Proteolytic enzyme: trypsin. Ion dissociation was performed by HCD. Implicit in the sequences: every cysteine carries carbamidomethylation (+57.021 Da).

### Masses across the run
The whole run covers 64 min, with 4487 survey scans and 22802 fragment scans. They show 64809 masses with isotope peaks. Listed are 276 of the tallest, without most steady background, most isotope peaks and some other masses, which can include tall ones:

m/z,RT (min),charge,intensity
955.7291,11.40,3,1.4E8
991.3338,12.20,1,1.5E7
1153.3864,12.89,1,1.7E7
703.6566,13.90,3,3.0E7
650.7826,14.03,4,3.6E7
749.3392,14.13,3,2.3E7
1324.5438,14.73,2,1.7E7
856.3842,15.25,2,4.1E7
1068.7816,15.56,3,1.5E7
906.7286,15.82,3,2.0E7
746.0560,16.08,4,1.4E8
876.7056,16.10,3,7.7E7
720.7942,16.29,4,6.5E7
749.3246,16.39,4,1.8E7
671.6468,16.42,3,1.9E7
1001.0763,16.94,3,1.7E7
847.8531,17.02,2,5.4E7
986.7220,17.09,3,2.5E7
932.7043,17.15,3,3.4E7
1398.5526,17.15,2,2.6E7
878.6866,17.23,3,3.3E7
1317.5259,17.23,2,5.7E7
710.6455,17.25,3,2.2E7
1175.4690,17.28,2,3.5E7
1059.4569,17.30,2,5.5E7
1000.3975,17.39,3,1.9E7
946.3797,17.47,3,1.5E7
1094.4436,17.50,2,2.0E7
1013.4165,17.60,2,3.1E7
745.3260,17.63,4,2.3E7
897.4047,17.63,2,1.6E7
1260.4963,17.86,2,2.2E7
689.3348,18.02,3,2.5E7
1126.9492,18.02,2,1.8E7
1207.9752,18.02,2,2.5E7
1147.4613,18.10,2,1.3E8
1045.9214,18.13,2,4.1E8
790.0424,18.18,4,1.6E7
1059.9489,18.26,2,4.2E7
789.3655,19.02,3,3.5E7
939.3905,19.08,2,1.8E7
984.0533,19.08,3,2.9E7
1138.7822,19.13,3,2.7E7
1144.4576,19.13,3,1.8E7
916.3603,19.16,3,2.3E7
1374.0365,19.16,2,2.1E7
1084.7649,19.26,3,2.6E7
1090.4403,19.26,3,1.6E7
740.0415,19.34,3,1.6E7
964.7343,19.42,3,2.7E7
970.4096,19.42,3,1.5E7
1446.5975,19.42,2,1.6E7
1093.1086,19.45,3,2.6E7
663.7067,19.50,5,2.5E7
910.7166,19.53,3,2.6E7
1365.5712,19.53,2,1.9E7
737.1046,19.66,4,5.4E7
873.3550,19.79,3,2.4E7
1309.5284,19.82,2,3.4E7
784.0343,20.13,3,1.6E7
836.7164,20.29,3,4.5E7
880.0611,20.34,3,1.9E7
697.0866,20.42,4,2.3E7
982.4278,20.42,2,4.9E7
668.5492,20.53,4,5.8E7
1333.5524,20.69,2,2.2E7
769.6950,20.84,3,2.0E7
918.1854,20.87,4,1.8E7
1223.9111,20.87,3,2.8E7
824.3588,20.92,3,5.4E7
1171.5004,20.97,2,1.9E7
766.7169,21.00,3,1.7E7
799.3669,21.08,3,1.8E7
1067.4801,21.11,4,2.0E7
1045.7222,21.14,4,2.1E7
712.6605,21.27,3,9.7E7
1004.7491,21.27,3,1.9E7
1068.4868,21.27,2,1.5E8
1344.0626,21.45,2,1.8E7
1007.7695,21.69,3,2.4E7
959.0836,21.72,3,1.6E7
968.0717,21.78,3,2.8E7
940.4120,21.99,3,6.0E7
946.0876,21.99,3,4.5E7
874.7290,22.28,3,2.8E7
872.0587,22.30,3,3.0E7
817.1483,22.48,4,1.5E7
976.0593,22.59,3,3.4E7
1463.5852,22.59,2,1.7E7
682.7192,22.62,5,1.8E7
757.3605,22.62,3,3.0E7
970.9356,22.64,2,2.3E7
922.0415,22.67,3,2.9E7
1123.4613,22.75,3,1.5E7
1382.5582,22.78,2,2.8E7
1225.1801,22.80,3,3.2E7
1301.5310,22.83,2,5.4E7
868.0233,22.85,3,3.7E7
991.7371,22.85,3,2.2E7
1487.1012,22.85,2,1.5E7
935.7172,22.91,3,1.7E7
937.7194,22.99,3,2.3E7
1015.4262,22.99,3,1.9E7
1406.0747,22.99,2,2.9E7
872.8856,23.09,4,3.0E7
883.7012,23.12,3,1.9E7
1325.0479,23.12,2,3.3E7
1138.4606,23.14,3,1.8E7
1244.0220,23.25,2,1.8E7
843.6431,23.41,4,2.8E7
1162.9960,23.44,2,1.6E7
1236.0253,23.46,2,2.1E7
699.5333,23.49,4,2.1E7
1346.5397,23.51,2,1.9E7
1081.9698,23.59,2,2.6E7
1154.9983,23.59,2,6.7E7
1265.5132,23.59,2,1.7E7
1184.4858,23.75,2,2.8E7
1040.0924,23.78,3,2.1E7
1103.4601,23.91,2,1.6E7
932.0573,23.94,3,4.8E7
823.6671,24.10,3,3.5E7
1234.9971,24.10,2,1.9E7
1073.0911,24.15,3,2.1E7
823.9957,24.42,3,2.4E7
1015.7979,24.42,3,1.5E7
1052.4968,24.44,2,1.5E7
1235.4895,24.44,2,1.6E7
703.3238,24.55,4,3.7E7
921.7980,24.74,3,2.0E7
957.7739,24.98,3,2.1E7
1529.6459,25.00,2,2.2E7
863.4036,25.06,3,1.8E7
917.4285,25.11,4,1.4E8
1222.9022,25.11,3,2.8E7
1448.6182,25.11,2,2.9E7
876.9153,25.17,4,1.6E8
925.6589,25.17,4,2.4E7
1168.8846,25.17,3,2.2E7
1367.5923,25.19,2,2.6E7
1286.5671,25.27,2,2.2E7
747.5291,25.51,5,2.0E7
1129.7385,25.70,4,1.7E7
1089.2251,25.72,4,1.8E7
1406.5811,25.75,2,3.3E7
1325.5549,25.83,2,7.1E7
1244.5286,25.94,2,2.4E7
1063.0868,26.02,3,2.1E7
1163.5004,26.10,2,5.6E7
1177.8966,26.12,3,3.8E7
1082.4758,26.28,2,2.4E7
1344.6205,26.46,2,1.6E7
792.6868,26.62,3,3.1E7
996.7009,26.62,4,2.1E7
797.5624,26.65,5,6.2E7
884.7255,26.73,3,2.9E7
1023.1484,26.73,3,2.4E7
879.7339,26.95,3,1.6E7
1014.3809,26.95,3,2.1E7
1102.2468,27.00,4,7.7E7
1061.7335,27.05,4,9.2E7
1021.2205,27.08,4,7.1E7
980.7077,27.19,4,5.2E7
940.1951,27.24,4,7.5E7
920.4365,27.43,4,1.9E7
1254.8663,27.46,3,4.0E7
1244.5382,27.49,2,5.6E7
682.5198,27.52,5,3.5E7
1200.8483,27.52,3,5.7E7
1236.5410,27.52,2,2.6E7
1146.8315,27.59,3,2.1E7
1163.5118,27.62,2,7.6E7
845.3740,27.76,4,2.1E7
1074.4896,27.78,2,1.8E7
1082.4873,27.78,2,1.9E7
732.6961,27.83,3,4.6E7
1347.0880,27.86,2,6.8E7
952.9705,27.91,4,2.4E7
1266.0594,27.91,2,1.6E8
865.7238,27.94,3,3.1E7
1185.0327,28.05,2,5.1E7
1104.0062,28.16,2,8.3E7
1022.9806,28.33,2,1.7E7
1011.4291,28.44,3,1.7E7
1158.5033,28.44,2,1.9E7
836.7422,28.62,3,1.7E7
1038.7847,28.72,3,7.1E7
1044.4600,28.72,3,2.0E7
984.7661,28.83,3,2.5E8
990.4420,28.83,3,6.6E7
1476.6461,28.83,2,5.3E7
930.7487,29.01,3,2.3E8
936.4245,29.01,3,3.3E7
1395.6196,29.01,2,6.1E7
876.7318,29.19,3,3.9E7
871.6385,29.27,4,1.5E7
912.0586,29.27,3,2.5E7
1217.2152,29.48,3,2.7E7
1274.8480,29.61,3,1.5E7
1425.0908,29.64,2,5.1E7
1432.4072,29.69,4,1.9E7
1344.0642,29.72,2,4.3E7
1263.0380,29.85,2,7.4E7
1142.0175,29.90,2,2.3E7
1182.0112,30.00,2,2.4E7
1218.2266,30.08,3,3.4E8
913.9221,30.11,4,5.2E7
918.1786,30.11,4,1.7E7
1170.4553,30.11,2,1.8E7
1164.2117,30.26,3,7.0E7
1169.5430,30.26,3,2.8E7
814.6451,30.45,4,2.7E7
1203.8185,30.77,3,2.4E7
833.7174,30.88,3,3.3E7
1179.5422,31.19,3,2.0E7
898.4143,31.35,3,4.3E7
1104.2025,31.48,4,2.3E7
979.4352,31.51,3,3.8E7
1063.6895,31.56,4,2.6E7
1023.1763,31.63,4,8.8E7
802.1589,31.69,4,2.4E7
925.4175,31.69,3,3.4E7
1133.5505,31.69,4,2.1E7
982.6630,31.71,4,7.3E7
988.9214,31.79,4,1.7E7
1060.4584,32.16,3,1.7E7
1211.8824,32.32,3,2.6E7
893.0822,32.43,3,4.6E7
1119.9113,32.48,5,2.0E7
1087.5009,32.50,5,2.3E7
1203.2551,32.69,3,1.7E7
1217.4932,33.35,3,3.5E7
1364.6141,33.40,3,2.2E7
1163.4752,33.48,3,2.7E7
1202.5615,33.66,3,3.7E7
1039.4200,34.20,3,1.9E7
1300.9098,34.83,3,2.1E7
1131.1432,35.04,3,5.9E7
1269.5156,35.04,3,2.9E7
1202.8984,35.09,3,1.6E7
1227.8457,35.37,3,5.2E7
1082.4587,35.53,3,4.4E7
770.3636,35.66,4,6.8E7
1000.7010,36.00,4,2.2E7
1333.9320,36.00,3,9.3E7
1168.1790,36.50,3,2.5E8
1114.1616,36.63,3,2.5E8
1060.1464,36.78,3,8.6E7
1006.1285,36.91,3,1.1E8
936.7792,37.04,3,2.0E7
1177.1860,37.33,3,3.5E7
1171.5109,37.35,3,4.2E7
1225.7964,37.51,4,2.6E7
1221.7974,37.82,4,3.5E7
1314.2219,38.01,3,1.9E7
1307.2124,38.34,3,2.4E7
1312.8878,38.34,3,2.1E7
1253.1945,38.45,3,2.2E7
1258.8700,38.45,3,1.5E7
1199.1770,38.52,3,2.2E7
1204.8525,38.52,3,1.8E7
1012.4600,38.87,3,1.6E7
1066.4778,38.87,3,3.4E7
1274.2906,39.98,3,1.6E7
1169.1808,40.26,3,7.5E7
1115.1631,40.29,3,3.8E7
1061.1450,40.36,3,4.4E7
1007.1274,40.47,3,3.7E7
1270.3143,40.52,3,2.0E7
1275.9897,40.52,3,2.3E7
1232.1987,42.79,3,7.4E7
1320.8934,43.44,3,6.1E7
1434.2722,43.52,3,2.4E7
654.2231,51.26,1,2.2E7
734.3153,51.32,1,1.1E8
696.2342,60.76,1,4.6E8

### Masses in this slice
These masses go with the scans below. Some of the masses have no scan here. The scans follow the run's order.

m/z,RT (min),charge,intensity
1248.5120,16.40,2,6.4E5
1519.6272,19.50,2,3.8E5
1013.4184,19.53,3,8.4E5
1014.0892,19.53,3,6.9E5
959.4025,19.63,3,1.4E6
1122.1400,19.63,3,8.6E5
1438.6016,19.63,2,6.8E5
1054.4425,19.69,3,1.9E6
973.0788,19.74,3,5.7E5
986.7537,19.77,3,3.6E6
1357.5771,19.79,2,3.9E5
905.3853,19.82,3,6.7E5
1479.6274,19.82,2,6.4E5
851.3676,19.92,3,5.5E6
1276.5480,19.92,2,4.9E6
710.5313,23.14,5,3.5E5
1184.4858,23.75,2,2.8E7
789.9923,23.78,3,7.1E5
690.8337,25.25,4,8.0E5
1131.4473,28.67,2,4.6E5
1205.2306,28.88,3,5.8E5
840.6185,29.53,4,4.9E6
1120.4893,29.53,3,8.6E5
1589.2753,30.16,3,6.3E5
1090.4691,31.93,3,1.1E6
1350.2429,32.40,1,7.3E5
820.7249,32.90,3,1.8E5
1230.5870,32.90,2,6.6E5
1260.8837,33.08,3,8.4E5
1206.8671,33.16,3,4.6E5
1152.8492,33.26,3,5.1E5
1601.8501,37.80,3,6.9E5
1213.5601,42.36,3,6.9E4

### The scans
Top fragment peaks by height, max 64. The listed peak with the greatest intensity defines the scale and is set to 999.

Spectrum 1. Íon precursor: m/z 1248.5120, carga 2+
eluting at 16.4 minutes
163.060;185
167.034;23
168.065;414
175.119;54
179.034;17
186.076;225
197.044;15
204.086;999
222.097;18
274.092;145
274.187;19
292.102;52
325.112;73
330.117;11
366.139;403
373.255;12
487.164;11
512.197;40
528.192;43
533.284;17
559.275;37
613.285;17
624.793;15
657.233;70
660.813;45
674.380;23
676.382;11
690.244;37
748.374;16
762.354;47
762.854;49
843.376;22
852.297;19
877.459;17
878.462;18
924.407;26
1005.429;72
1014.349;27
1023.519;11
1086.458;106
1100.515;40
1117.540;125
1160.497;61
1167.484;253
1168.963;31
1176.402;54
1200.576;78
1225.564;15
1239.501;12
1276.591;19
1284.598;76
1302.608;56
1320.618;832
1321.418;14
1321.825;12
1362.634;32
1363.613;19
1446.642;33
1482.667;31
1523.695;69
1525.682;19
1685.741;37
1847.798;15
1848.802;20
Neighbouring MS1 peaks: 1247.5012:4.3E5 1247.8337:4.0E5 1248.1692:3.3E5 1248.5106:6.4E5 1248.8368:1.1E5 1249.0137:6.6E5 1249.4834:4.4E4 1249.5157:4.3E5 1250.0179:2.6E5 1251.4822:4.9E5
Match: GPTNNTCVVR with an N-glycan of about 1378 Da, composition not settled (90%)
What each peak is:
168.065,HexNAc-2H2O
175.119,y1
186.076,HexNAc-H2O
204.086,HexNAc
274.187,y2
366.139,HexHexNAc
373.255,y3
528.192,Hex2HexNAc
533.284,y4
559.275,Y0^2+
660.813,Y1^2+
748.374,y6
762.354,Y2^2+
762.854,Y2^2+ isotope
843.376,Y3^2+
924.407,Y4^2+
1005.429,Y5^2+
1117.540,Y0
1320.618,Y1
1523.695,Y2
1685.741,Y3
1847.798,Y4
1848.802,Y4 isotope

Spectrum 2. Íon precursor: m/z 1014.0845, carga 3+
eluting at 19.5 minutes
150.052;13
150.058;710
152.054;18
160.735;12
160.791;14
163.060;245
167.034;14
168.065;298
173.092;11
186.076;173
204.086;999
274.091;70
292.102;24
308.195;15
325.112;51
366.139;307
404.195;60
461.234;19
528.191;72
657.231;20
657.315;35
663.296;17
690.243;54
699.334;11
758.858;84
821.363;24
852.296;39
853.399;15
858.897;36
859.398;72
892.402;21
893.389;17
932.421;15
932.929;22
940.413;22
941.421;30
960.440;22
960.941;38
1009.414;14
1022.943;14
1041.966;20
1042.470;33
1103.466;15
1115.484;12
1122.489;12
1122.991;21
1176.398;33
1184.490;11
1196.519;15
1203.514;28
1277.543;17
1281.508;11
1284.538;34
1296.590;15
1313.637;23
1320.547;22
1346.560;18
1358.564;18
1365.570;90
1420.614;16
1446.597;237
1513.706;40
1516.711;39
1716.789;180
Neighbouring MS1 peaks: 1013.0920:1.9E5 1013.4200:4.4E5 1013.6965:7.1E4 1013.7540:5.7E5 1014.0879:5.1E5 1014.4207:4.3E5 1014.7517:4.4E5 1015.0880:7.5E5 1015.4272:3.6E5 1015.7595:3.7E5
Match: AEPPLNASASDQGEK with an N-glycan of about 1525 Da, composition not settled, taking the precursor as the M+2 isotope peak (90%)
What each peak is:
168.065,HexNAc-2H2O
173.092,a2
186.076,HexNAc-H2O
204.086,HexNAc
308.195,internal-PPL
366.139,HexHexNAc
461.234,y4
528.191,Hex2HexNAc
657.315,y13^2+
663.296,y6
821.363,y8
858.897,Y1^2+
859.398,Y1^2+ isotope
892.402,y9
960.440,Y2^2+
960.941,Y2^2+ isotope
1122.489,Y4^2+
1122.991,Y4^2+ isotope
1203.514,Y5^2+
1296.590,y13-NH3
1313.637,y13
1513.706,Y0
1716.789,Y1

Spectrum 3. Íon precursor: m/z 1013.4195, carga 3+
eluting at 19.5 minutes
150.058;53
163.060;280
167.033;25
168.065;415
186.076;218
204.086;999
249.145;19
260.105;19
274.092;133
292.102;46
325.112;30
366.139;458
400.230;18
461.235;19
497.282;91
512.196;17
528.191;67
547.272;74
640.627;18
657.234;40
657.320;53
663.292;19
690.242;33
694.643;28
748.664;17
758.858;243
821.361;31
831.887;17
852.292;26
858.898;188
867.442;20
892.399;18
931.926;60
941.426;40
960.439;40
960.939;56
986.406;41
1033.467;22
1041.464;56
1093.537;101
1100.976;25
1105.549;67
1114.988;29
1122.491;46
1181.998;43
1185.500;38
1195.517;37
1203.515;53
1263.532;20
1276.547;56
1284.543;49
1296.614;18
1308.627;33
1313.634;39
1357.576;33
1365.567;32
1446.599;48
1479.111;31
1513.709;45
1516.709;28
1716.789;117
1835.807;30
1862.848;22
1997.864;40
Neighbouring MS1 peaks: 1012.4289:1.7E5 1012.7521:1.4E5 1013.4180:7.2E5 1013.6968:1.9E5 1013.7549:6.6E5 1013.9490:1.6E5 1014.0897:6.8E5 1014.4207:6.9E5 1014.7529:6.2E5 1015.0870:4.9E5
Match: AEPPLNASASDQGEK, glycosylated (about 1525 Da of glycan, composition uncertain) (90%)
What each peak is:
168.065,HexNAc-2H2O
186.076,HexNAc-H2O
204.086,HexNAc
366.139,HexHexNAc
461.235,y4
512.196,HexHexNAcFuc
528.191,Hex2HexNAc
640.627,Y2^3+
657.320,y13^2+
663.292,y6
694.643,Y3^3+
748.664,Y4^3+
821.361,y8
858.898,Y1^2+
892.399,y9
931.926,Y1+Fuc^2+
960.439,Y2^2+
960.939,Y2^2+ isotope
1033.467,Y2+Fuc^2+
1041.464,Y3^2+
1122.491,Y4^2+
1203.515,Y5^2+
1296.614,y13-NH3
1313.634,y13
1513.709,Y0
1716.789,Y1
1862.848,Y1+Fuc

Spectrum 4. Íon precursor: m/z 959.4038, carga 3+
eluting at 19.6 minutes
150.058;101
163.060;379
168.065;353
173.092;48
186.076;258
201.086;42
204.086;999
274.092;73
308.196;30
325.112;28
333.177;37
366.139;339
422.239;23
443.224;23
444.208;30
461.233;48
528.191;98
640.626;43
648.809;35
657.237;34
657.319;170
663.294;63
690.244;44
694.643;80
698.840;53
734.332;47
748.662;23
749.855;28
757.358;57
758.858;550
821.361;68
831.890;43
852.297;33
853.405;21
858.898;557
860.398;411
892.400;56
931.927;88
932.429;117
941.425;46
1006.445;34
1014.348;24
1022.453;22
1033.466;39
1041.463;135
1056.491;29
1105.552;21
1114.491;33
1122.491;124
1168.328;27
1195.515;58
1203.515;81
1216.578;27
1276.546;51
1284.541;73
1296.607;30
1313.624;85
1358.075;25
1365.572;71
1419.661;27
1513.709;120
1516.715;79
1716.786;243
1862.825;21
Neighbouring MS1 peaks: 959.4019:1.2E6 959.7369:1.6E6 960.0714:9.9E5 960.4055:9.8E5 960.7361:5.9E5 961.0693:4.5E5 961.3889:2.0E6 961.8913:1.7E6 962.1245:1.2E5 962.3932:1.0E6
Match: AEPPLNASASDQGEK plus an N-glycan near 1362 Da; its composition is open (90%)
What each peak is:
168.065,HexNAc-2H2O
173.092,a2
186.076,HexNAc-H2O
201.086,b2
204.086,HexNAc
308.196,internal-PPL
333.177,y3
366.139,HexHexNAc
422.239,internal-PPLN
443.224,y4-H2O
444.208,y4-NH3
461.233,y4
528.191,Hex2HexNAc
640.626,Y2^3+
648.809,y13-NH3^2+
657.319,y13^2+
663.294,y6
694.643,Y3^3+
734.332,y7
748.662,Y4^3+
757.358,Y0^2+
821.361,y8
858.898,Y1^2+
892.400,y9
931.927,Y1+Fuc^2+
932.429,Y1+Fuc^2+ isotope
1006.445,y10
1033.466,Y2+Fuc^2+
1041.463,Y3^2+
1122.491,Y4^2+
1203.515,Y5^2+
1216.578,y12
1296.607,y13-NH3
1313.624,y13
1513.709,Y0
1716.786,Y1
1862.825,Y1+Fuc

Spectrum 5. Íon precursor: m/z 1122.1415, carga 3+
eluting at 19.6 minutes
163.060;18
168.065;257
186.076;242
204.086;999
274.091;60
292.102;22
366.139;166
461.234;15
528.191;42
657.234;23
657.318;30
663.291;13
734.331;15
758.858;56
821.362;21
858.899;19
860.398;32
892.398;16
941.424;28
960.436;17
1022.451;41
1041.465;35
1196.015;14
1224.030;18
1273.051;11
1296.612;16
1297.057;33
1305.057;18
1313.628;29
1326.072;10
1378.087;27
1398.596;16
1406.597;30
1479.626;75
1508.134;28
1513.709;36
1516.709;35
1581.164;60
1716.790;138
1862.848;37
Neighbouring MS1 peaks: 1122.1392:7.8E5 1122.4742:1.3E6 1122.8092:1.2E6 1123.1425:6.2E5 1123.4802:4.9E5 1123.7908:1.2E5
Match: AEPPLNASASDQGEK carrying about 1851 Da of N-glycan of unsettled composition (90%)
What each peak is:
168.065,HexNAc-2H2O
186.076,HexNAc-H2O
204.086,HexNAc
366.139,HexHexNAc
461.234,y4
528.191,Hex2HexNAc
657.318,y13^2+
663.291,y6
734.331,y7
821.362,y8
858.899,Y1^2+
892.398,y9
960.436,Y2^2+
1041.465,Y3^2+
1296.612,y13-NH3
1313.628,y13
1513.709,Y0
1716.790,Y1
1862.848,Y1+Fuc

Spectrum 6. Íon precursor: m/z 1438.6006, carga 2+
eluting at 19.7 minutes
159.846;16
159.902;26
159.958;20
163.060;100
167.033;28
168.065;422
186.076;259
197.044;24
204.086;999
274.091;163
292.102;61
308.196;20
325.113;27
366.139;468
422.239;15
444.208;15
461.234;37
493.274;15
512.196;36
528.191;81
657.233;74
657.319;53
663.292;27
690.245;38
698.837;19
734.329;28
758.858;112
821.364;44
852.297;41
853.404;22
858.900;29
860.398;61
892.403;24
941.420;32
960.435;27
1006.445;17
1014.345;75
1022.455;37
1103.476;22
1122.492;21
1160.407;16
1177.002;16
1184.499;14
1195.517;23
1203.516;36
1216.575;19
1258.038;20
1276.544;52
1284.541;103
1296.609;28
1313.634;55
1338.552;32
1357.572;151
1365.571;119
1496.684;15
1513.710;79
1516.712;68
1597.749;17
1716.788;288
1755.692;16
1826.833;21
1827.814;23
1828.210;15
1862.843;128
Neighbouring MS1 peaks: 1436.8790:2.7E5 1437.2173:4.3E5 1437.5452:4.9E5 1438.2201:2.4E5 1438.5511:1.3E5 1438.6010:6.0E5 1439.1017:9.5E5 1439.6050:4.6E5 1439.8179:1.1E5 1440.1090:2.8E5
Match: AEPPLNASASDQGEK, glycosylated (about 1362 Da of glycan, composition uncertain) (90%)
What each peak is:
168.065,HexNAc-2H2O
186.076,HexNAc-H2O
204.086,HexNAc
308.196,internal-PPL
366.139,HexHexNAc
422.239,internal-PPLN
444.208,y4-NH3
461.234,y4
493.274,internal-PPLNA
512.196,HexHexNAcFuc
528.191,Hex2HexNAc
657.319,y13^2+
663.292,y6
734.329,y7
821.364,y8
858.900,Y1^2+
892.403,y9
960.435,Y2^2+
1006.445,y10
1122.492,Y4^2+
1203.516,Y5^2+
1216.575,y12
1296.609,y13-NH3
1313.634,y13
1513.710,Y0
1716.788,Y1
1862.843,Y1+Fuc

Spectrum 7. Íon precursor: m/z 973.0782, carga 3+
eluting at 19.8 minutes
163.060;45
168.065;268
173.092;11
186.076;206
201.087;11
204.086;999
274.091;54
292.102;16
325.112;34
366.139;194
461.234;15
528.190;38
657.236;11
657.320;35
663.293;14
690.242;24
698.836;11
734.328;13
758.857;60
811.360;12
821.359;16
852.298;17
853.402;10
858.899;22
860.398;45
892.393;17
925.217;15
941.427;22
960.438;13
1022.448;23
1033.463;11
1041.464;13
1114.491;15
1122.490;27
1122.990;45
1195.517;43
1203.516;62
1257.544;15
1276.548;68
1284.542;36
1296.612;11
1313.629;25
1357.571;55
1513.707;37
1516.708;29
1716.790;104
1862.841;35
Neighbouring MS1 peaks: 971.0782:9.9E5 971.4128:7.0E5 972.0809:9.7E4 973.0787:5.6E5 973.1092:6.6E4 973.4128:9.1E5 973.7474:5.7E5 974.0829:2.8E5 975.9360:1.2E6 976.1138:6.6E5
Match: AEPPLNASASDQGEK, glycosylated (about 1404 Da of glycan, composition uncertain) (90%)
What each peak is:
168.065,HexNAc-2H2O
173.092,a2
186.076,HexNAc-H2O
201.087,b2
204.086,HexNAc
366.139,HexHexNAc
461.234,y4
528.190,Hex2HexNAc
657.320,y13^2+
663.293,y6
734.328,y7
821.359,y8
858.899,Y1^2+
892.393,y9
960.438,Y2^2+
1033.463,Y2+Fuc^2+
1041.464,Y3^2+
1122.490,Y4^2+
1122.990,Y4^2+ isotope
1203.516,Y5^2+
1296.612,y13-NH3
1313.629,y13
1513.707,Y0
1716.790,Y1
1862.841,Y1+Fuc

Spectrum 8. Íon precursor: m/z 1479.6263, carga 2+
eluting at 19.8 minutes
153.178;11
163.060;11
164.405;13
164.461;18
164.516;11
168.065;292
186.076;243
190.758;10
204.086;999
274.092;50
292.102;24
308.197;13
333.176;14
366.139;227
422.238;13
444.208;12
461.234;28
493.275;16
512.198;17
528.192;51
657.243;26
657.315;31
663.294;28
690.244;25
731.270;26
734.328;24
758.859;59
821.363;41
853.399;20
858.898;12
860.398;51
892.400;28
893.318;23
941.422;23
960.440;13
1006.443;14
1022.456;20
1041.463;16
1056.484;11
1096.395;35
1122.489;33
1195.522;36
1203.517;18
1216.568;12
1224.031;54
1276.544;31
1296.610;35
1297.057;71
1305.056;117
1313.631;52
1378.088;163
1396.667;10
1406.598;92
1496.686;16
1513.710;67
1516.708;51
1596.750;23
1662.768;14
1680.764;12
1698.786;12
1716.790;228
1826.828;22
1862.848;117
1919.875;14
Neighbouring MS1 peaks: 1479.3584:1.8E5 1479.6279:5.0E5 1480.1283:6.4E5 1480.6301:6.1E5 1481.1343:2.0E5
Match: AEPPLNASASDQGEK plus an N-glycan near 1445 Da; its composition is open (90%)
What each peak is:
168.065,HexNAc-2H2O
186.076,HexNAc-H2O
204.086,HexNAc
308.197,internal-PPL
333.176,y3
366.139,HexHexNAc
422.238,internal-PPLN
444.208,y4-NH3
461.234,y4
493.275,internal-PPLNA
512.198,HexHexNAcFuc
528.192,Hex2HexNAc
657.315,y13^2+
663.294,y6
734.328,y7
821.363,y8
858.898,Y1^2+
892.400,y9
960.440,Y2^2+
1006.443,y10
1041.463,Y3^2+
1122.489,Y4^2+
1203.517,Y5^2+
1216.568,y12
1296.610,y13-NH3
1313.631,y13
1513.710,Y0
1716.790,Y1
1862.848,Y1+Fuc
1919.875,Y2

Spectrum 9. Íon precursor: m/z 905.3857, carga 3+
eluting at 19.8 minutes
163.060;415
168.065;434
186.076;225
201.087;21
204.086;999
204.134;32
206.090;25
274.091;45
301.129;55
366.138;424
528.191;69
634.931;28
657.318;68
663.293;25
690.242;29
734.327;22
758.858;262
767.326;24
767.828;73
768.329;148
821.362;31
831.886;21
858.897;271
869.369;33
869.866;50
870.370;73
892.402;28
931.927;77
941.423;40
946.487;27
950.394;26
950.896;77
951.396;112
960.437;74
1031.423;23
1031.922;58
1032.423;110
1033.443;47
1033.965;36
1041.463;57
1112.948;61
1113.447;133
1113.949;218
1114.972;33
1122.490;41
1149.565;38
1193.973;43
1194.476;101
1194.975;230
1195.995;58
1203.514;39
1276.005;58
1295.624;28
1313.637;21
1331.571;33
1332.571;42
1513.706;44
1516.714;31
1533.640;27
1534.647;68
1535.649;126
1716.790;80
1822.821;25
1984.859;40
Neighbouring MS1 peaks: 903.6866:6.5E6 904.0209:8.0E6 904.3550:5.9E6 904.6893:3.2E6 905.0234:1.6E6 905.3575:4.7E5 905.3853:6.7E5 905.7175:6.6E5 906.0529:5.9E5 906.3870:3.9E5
Match: AEPPLNASASDQGEK plus an N-glycan near 1200 Da; its composition is open (90%)
What each peak is:
168.065,HexNAc-2H2O
186.076,HexNAc-H2O
201.087,b2
204.086,HexNAc
366.138,HexHexNAc
528.191,Hex2HexNAc
657.318,y13^2+
663.293,y6
734.327,y7
821.362,y8
858.897,Y1^2+
892.402,y9
931.927,Y1+Fuc^2+
960.437,Y2^2+
1041.463,Y3^2+
1122.490,Y4^2+
1203.514,Y5^2+
1295.624,y13-H2O
1313.637,y13
1513.706,Y0
1716.790,Y1

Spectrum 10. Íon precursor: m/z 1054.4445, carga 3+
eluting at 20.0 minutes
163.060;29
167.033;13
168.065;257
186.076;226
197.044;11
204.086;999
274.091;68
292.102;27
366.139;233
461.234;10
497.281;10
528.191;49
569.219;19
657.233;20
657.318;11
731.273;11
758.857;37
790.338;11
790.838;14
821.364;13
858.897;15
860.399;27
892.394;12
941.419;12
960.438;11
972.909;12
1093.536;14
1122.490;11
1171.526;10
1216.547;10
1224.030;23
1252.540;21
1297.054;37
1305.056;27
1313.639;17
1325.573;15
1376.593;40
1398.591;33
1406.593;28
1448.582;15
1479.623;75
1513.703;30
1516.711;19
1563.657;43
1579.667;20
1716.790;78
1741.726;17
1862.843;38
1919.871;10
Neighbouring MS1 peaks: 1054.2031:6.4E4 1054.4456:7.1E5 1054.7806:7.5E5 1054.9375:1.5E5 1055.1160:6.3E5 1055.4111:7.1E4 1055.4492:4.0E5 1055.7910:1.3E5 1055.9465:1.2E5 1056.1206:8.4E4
Match: AEPPLNASASDQGEK plus an N-glycan near 1648 Da; its composition is open (90%)
What each peak is:
168.065,HexNAc-2H2O
186.076,HexNAc-H2O
204.086,HexNAc
366.139,HexHexNAc
461.234,y4
528.191,Hex2HexNAc
657.318,y13^2+
821.364,y8
858.897,Y1^2+
892.394,y9
960.438,Y2^2+
1122.490,Y4^2+
1313.639,y13
1513.703,Y0
1716.790,Y1
1862.843,Y1+Fuc
1919.871,Y2

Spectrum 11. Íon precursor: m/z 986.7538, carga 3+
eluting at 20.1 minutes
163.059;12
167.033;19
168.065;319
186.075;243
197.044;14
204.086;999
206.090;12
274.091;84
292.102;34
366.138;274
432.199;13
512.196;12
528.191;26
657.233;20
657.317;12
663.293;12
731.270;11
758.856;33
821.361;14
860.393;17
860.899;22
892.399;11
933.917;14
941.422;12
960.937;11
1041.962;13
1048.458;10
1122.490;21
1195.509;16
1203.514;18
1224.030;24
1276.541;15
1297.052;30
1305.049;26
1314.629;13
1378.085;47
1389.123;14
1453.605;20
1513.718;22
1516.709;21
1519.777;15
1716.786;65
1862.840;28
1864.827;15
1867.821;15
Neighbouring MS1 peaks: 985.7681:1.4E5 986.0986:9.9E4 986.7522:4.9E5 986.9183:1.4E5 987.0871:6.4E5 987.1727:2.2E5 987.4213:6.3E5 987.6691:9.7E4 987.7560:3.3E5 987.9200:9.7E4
Match: AEPPLNASASDQGEK, glycosylated (about 1445 Da of glycan, composition uncertain) (90%)
What each peak is:
168.065,HexNAc-2H2O
186.075,HexNAc-H2O
204.086,HexNAc
366.138,HexHexNAc
512.196,HexHexNAcFuc
528.191,Hex2HexNAc
657.317,y13^2+
663.293,y6
821.361,y8
892.399,y9
1122.490,Y4^2+
1203.514,Y5^2+
1513.718,Y0
1716.786,Y1
1862.840,Y1+Fuc

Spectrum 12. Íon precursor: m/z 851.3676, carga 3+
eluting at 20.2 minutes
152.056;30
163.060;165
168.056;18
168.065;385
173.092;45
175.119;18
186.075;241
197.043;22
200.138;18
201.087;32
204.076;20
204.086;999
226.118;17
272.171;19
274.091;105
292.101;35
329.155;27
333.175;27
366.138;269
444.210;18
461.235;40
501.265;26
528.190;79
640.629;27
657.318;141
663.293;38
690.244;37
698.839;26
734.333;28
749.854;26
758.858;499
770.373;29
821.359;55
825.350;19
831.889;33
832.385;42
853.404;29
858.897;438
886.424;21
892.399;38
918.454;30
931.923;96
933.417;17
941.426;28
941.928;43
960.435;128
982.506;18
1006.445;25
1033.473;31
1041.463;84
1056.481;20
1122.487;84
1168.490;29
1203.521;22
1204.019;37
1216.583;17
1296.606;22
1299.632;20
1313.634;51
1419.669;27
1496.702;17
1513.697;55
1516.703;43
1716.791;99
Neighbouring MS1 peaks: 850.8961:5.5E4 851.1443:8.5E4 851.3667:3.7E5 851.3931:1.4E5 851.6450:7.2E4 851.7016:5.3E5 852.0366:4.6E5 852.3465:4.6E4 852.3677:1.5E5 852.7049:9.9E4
Match: AEPPLNASASDQGEK plus an N-glycan near 1038 Da; its composition is open (90%)
What each peak is:
168.065,HexNAc-2H2O
173.092,a2
186.075,HexNAc-H2O
201.087,b2
204.086,HexNAc
333.175,y3
366.138,HexHexNAc
444.210,y4-NH3
461.235,y4
528.190,Hex2HexNAc
640.629,Y2^3+
657.318,y13^2+
663.293,y6
734.333,y7
821.359,y8
858.897,Y1^2+
892.399,y9
931.923,Y1+Fuc^2+
960.435,Y2^2+
1006.445,y10
1033.473,Y2+Fuc^2+
1041.463,Y3^2+
1122.487,Y4^2+
1203.521,Y5^2+
1204.019,Y5^2+ isotope
1216.583,y12
1296.606,y13-NH3
1313.634,y13
1513.697,Y0
1716.791,Y1

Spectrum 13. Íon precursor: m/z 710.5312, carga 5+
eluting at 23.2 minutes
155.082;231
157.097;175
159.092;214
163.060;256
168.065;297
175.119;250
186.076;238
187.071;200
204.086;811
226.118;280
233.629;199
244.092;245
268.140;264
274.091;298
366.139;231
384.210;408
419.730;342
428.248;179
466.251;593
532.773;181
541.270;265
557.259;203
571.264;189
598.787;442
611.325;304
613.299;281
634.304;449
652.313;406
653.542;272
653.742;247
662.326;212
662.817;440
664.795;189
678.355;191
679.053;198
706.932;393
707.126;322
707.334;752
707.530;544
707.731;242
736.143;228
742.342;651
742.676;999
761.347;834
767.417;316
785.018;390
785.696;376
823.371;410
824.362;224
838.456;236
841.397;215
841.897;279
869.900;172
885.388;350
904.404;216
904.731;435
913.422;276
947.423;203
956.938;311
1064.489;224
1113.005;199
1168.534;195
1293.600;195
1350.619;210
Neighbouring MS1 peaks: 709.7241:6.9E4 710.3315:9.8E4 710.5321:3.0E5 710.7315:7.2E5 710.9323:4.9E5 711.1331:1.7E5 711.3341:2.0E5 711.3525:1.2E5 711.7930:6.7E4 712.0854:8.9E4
Match: QRPAGTVGAGGEDAGPSQSSGPPHGPAASEWGEPHGR (99%)
What each peak is:
155.082,internal-GP
157.097,internal-VG
159.092,imm. W
175.119,y1
187.071,internal-GE
226.118,internal-PAG
233.629,y4^2+
244.092,internal-GGE
268.140,b2-NH3
384.210,b8^2+
419.730,b9^2+
466.251,y4
541.270,b12^2+
598.787,b13^2+
611.325,b6
634.304,b14^2+
652.313,y6
662.817,b15^2+
706.932,precursor-H2O^5+
707.126,precursor-NH3^5+
742.342,y22^3+
742.676,y22^3+ isotope
761.347,y23^3+
767.417,b8
785.018,y24^3+
823.371,y25^3+
838.456,b9
841.397,y16^2+
841.897,y16^2+ isotope
869.900,y17^2+
885.388,y27^3+
913.422,y18^2+
956.938,y19^2+
1064.489,y21^2+
1113.005,y22^2+
1168.534,b26-NH3^2+
1293.600,y12
1350.619,y13

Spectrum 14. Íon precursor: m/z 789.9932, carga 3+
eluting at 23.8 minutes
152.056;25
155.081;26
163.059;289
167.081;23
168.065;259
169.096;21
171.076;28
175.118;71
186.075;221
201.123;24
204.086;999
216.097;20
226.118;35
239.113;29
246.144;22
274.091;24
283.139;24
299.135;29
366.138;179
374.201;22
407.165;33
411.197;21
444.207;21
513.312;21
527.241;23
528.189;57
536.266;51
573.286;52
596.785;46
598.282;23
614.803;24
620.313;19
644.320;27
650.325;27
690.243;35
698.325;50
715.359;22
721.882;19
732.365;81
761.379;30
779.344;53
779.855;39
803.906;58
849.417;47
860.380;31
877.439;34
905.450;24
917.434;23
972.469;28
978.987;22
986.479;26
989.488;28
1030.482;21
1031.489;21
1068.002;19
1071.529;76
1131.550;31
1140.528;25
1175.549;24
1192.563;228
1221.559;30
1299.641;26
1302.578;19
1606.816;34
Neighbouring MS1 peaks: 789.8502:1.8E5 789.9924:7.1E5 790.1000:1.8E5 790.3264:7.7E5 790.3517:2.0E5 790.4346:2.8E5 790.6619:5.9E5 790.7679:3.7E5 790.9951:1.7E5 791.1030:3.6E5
Match: EN[+1524.5336]ISQPR (90%)
What each peak is:
168.065,HexNAc-2H2O
175.118,y1
186.075,HexNAc-H2O
201.123,internal-IS
204.086,HexNAc
216.097,a2
226.118,internal-QP
366.138,HexHexNAc
444.207,b4
528.189,Hex2HexNAc
596.785,Y1+Fuc^2+
698.325,Y2+Fuc^2+
1192.563,Y1+Fuc

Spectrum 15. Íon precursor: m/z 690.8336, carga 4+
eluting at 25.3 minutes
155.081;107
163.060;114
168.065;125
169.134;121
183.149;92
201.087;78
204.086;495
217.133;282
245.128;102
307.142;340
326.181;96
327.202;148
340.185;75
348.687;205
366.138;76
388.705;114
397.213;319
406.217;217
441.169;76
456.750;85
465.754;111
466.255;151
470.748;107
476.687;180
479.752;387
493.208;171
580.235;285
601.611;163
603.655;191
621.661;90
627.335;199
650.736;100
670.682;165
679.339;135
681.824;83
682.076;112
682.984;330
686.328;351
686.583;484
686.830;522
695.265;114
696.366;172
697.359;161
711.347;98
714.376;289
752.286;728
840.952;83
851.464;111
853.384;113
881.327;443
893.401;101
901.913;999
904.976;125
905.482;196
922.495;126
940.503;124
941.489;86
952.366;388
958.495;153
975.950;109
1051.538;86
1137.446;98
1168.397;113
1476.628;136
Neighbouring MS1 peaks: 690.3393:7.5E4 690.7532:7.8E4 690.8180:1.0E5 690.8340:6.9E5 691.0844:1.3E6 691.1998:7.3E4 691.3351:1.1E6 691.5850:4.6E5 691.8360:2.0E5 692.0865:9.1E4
Match: QSKPVSSPFPTKPLEGQAEGDSGECK (99%)
What each peak is:
201.087,internal-AE
217.133,internal-PF-CO
245.128,internal-PF
307.142,y2
326.181,b3-H2O
327.202,internal-PTK
340.185,internal-PLE
348.687,b7-H2O^2+
397.213,b8-H2O^2+
406.217,b8^2+
441.169,y8^2+
470.748,b9-H2O^2+
476.687,y9^2+
479.752,b9^2+
493.208,y4
580.235,y5
601.611,y17^3+
603.655,b17^3+
682.984,y19^3+
686.328,precursor-H2O^4+
686.583,precursor-NH3^4+
686.830,precursor-NH3^4+ isotope
695.265,y6
696.366,b7-H2O
714.376,b7
752.286,y7
840.952,b16^2+
853.384,y16^2+
881.327,y8
893.401,y17-NH3^2+
901.913,y17^2+
904.976,b17^2+
905.482,b17^2+ isotope
940.503,b18^2+
952.366,y9
958.495,b9
1137.446,y11
1476.628,y14

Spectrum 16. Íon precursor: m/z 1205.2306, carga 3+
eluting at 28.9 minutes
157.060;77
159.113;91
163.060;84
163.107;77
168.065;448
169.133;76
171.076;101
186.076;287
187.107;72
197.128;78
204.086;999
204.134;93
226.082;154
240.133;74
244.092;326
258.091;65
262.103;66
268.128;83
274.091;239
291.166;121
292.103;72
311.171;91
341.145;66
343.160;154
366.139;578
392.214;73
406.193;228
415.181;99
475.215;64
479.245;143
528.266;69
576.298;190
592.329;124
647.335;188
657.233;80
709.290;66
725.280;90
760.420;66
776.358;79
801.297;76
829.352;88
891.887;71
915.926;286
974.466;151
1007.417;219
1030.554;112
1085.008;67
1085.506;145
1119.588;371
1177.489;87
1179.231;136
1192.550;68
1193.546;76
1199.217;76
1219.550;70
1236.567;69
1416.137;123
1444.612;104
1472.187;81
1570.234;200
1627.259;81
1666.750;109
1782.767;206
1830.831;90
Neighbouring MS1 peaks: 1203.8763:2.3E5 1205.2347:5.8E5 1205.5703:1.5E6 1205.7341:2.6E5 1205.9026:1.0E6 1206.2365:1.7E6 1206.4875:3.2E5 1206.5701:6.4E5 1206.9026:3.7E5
Match: SSSVNPVLEETHEGEAPGCEEQKPTSEILSTSGK (90%)
What each peak is:
157.060,b2-H2O
187.107,y2-NH3
204.134,y2
244.092,b3-H2O
262.103,b3
291.166,y3
311.171,internal-VNP
343.160,b4-H2O
392.214,y4
415.181,internal-PTSE
475.215,b5
479.245,y5
528.266,internal-PTSEI
592.329,y6
974.466,y18^2+
1119.588,y11
1199.217,precursor-H2O^3+
1472.187,y27^2+
1570.234,y29^2+
1627.259,y30^2+
1666.750,b16

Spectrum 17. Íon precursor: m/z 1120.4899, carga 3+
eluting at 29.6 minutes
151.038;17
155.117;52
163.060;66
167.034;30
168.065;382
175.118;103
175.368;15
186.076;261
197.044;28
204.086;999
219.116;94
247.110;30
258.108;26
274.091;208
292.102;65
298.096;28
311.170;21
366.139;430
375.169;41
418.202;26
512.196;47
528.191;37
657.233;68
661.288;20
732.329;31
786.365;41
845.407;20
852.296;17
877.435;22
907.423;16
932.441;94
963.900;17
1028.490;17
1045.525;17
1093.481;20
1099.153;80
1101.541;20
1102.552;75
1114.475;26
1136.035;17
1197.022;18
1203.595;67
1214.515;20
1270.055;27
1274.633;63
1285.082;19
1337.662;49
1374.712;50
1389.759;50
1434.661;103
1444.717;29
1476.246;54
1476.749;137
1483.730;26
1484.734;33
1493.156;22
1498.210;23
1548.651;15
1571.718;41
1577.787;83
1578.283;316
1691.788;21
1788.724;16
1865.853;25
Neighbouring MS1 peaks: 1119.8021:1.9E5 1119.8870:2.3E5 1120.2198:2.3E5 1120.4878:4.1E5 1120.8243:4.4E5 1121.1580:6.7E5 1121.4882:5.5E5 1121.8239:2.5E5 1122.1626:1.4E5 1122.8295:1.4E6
Match: M[+15.9949]VQEQCCHSQLEELHCATGISLANEQDR (99%)
What each peak is:
175.118,y1
219.116,a2
247.110,b2
311.170,b3-CH4SO
375.169,b3
418.202,y3
661.288,y5
732.329,y6
786.365,y14^2+
845.407,y7
907.423,y16^2+
932.441,y8
1028.490,y18^2+
1045.525,y9
1099.153,precursor-CH4SO^3+
1102.552,y10
1114.475,precursor-H2O^3+
1136.035,y20^2+
1203.595,y11
1214.515,b20^2+
1274.633,y12
1434.661,y13
1493.156,y25^2+
1548.651,y26-NH3^2+
1571.718,y14
1788.724,b14

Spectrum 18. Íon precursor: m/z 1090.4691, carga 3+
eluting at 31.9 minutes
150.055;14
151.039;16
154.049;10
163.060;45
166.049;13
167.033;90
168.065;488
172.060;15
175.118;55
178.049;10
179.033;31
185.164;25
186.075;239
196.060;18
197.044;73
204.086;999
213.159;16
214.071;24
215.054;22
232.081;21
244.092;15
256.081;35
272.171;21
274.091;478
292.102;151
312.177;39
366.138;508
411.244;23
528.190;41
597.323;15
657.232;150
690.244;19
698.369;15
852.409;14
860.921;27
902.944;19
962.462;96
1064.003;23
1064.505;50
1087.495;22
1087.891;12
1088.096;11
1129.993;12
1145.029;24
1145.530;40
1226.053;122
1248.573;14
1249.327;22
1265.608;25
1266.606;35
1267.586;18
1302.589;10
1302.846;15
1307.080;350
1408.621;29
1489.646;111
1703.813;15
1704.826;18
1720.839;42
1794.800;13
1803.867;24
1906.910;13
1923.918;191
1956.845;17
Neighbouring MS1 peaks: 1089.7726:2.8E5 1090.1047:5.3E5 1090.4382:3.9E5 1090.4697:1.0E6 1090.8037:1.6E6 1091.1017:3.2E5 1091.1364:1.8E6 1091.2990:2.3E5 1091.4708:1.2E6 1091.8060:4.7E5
Match: VIEEFYN[+1548.5448]QTWVHR (90%)
What each peak is:
168.065,HexNAc-2H2O
175.118,y1
185.164,a2
186.075,HexNAc-H2O
204.086,HexNAc
213.159,b2
274.091,NeuAc-H2O
292.102,NeuAc
312.177,y2
366.138,HexHexNAc
411.244,y3
528.190,Hex2HexNAc
597.323,y4
657.232,HexHexNAcNeuAc
698.369,y5
860.921,Y0^2+
962.462,Y1^2+
1064.003,Y2^2+
1064.505,Y2^2+ isotope
1145.029,Y3^2+
1145.530,Y3^2+ isotope
1226.053,Y4^2+
1307.080,Y5^2+
1720.839,Y0
1923.918,Y1

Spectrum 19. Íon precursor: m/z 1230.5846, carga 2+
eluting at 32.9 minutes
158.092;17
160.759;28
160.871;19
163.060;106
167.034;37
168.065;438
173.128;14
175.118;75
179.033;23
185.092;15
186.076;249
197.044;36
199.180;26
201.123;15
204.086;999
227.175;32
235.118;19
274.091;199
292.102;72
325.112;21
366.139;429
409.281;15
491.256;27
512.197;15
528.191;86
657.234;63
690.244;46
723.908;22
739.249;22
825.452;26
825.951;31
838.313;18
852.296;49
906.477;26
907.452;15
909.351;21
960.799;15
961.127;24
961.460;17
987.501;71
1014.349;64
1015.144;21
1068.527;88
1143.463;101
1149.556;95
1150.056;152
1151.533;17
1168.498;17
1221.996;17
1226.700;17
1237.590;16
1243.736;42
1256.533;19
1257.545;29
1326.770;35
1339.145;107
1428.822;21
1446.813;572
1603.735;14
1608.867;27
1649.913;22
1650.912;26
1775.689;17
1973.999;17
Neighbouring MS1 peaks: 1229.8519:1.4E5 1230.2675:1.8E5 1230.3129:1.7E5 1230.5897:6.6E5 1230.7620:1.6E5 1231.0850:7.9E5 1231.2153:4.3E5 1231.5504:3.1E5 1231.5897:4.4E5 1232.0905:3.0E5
Match: LLLSINVTNTR with an N-glycan of about 1216 Da, composition not settled (90%)
What each peak is:
158.092,y1-NH3
168.065,HexNAc-2H2O
173.128,internal-LS-CO
175.118,y1
186.076,HexNAc-H2O
199.180,a2
201.123,internal-LS
204.086,HexNAc
227.175,b2
366.139,HexHexNAc
409.281,b4-H2O
491.256,y4
528.191,Hex2HexNAc
723.908,Y1^2+
825.452,Y2^2+
825.951,Y2^2+ isotope
906.477,Y3^2+
987.501,Y4^2+
1068.527,Y5^2+
1243.736,Y0
1446.813,Y1
1649.913,Y2
1650.912,Y2 isotope
1973.999,Y4

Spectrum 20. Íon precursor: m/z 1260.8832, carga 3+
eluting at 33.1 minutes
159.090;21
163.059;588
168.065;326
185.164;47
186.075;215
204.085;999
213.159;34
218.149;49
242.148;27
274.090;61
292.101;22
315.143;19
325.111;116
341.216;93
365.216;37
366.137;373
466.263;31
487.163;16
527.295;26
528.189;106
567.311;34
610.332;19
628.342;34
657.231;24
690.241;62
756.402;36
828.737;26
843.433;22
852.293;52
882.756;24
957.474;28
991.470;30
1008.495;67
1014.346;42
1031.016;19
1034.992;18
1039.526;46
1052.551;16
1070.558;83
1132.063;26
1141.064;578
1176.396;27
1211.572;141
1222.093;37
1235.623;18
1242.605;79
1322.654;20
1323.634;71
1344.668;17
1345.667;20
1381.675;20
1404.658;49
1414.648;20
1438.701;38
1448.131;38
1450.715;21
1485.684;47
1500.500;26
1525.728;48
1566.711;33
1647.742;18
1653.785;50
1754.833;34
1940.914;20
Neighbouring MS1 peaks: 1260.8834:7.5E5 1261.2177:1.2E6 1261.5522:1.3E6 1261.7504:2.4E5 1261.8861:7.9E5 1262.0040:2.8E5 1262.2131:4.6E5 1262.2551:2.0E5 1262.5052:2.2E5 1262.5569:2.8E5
Match: VLQWTGASGGLPTNETTFAK, glycosylated (about 1703 Da of glycan, composition uncertain) (90%)
What each peak is:
159.090,imm. W
168.065,HexNAc-2H2O
185.164,a2
186.075,HexNAc-H2O
204.085,HexNAc
213.159,b2
218.149,y2
242.148,internal-LQ
315.143,internal-QW
341.216,b3
365.216,y3
366.137,HexHexNAc
466.263,y4
527.295,b4
528.189,Hex2HexNAc
567.311,y5
610.332,b5-H2O
628.342,b5
756.402,b7
828.737,Y2^3+
843.433,b8
882.756,Y3^3+
957.474,b10
991.470,y9-NH3
1008.495,y9
1039.526,Y0^2+
1052.551,b11-H2O
1070.558,b11
1141.064,Y1^2+
1235.623,y12
1242.605,Y2^2+
1322.654,y13
1323.634,Y3^2+
1404.658,Y4^2+
1450.715,y15
1485.684,Y5^2+

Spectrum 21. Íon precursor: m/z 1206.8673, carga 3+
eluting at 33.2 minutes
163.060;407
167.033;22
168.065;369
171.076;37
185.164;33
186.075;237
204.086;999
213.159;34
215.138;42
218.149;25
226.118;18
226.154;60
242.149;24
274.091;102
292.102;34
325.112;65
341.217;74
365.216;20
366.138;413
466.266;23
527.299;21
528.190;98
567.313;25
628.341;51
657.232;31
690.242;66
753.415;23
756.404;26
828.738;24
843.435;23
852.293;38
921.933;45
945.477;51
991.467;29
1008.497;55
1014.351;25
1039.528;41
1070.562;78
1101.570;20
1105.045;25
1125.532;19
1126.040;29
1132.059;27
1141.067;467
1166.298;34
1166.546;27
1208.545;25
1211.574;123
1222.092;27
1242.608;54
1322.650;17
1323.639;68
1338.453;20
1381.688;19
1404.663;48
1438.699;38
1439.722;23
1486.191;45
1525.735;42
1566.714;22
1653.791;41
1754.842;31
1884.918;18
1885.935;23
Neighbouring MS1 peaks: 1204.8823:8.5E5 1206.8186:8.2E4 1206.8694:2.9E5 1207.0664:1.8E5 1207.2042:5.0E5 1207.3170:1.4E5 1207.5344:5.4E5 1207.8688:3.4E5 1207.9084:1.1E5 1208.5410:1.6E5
Match: VLQWTGASGGLPTNETTFAK, glycosylated (about 1541 Da of glycan, composition uncertain) (90%)
What each peak is:
168.065,HexNAc-2H2O
185.164,a2
186.075,HexNAc-H2O
204.086,HexNAc
213.159,b2
218.149,y2
242.149,internal-LQ
341.217,b3
365.216,y3
366.138,HexHexNAc
466.266,y4
527.299,b4
528.190,Hex2HexNAc
567.313,y5
628.341,b5
756.404,b7
828.738,Y2^3+
843.435,b8
991.467,y9-NH3
1008.497,y9
1039.528,Y0^2+
1070.562,b11
1141.067,Y1^2+
1242.608,Y2^2+
1322.650,y13
1323.639,Y3^2+
1404.663,Y4^2+

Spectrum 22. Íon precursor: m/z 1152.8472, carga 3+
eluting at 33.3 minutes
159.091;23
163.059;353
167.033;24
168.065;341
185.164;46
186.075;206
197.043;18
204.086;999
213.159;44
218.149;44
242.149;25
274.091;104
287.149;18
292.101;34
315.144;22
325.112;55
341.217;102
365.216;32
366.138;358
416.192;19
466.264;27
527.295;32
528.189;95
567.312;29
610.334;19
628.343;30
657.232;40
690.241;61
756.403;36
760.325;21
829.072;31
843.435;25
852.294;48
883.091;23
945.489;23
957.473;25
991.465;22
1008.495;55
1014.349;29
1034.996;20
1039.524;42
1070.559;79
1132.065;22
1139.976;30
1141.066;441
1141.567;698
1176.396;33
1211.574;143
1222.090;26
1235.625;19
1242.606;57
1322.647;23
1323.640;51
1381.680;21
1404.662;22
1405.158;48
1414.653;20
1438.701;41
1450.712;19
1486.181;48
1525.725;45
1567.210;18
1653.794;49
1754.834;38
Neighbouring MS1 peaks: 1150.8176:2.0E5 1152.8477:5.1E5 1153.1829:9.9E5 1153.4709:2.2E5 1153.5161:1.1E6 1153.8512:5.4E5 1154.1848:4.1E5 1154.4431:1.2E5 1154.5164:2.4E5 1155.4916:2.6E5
Match: VLQWTGASGGLPTNETTFAK with an N-glycan of about 1378 Da, composition not settled (90%)
What each peak is:
159.091,imm. W
168.065,HexNAc-2H2O
185.164,a2
186.075,HexNAc-H2O
204.086,HexNAc
213.159,b2
218.149,y2
242.149,internal-LQ
287.149,internal-QW-CO
315.144,internal-QW
341.217,b3
365.216,y3
366.138,HexHexNAc
416.192,internal-QWT
466.264,y4
527.295,b4
528.189,Hex2HexNAc
567.312,y5
610.334,b5-H2O
628.343,b5
756.403,b7
843.435,b8
957.473,b10
991.465,y9-NH3
1008.495,y9
1039.524,Y0^2+
1070.559,b11
1141.066,Y1^2+
1141.567,Y1^2+ isotope
1235.625,y12
1242.606,Y2^2+
1322.647,y13
1323.640,Y3^2+
1404.662,Y4^2+
1405.158,Y4^2+ isotope
1450.712,y15

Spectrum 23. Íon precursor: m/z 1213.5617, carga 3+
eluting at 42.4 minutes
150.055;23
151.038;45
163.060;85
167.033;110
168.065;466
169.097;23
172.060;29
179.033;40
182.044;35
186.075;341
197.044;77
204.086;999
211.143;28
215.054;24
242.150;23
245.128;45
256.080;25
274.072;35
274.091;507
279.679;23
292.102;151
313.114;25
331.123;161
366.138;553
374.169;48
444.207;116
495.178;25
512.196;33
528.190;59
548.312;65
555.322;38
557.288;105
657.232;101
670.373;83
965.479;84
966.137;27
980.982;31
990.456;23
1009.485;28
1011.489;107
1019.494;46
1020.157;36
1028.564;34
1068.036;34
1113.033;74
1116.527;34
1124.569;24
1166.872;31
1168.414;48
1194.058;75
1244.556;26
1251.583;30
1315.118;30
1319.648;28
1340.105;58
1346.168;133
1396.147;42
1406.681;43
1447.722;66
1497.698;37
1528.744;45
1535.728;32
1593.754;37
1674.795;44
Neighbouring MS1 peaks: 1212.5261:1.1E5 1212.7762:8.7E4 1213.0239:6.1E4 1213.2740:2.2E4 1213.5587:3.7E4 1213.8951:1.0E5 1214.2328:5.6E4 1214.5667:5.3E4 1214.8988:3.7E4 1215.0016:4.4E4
Match: unknown

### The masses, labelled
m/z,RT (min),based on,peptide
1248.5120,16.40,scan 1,"GPTNNTCVVR with an N-glycan of about 1378 Da, composition not settled"
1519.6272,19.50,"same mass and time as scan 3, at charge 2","AEPPLNASASDQGEK with an N-glycan of about 1525 Da, composition not settled"
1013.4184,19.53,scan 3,AEPPLNASASDQGEK carrying about 1525 Da of N-glycan of unsettled composition
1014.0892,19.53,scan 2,"AEPPLNASASDQGEK plus an N-glycan near 1525 Da; its composition is open, taking the precursor as the M+2 isotope peak"
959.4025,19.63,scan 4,AEPPLNASASDQGEK plus an N-glycan near 1362 Da; its composition is open
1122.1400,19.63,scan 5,"AEPPLNASASDQGEK, glycosylated (about 1851 Da of glycan, composition uncertain)"
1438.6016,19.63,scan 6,AEPPLNASASDQGEK carrying about 1362 Da of N-glycan of unsettled composition
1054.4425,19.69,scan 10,"AEPPLNASASDQGEK with an N-glycan of about 1648 Da, composition not settled"
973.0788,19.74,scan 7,"AEPPLNASASDQGEK with an N-glycan of about 1404 Da, composition not settled"
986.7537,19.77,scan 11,AEPPLNASASDQGEK carrying about 1445 Da of N-glycan of unsettled composition
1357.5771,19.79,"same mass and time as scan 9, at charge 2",AEPPLNASASDQGEK carrying about 1200 Da of N-glycan of unsettled composition
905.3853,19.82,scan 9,"AEPPLNASASDQGEK, glycosylated (about 1200 Da of glycan, composition uncertain)"
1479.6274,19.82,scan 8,AEPPLNASASDQGEK plus an N-glycan near 1445 Da; its composition is open
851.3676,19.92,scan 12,"AEPPLNASASDQGEK, glycosylated (about 1038 Da of glycan, composition uncertain)"
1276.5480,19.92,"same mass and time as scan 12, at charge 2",AEPPLNASASDQGEK plus an N-glycan near 1038 Da; its composition is open
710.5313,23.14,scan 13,QRPAGTVGAGGEDAGPSQSSGPPHGPAASEWGEPHGR
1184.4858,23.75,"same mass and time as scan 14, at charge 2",EN[+1524.5336]ISQPR
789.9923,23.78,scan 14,EN[+1524.5336]ISQPR
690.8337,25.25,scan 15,QSKPVSSPFPTKPLEGQAEGDSGECK
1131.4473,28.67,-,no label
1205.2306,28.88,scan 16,SSSVNPVLEETHEGEAPGCEEQKPTSEILSTSGK
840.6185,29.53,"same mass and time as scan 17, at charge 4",M[+15.9949]VQEQCCHSQLEELHCATGISLANEQDR
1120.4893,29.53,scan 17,M[+15.9949]VQEQCCHSQLEELHCATGISLANEQDR
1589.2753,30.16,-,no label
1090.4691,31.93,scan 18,VIEEFYN[+1548.5448]QTWVHR
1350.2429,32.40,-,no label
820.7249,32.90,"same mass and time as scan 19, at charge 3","LLLSINVTNTR, glycosylated (about 1216 Da of glycan, composition uncertain)"
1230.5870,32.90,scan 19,LLLSINVTNTR carrying about 1216 Da of N-glycan of unsettled composition
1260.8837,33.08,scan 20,VLQWTGASGGLPTNETTFAK carrying about 1703 Da of N-glycan of unsettled composition
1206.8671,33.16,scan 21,VLQWTGASGGLPTNETTFAK carrying about 1541 Da of N-glycan of unsettled composition
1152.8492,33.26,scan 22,"VLQWTGASGGLPTNETTFAK, glycosylated (about 1378 Da of glycan, composition uncertain)"
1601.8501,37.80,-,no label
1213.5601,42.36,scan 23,no label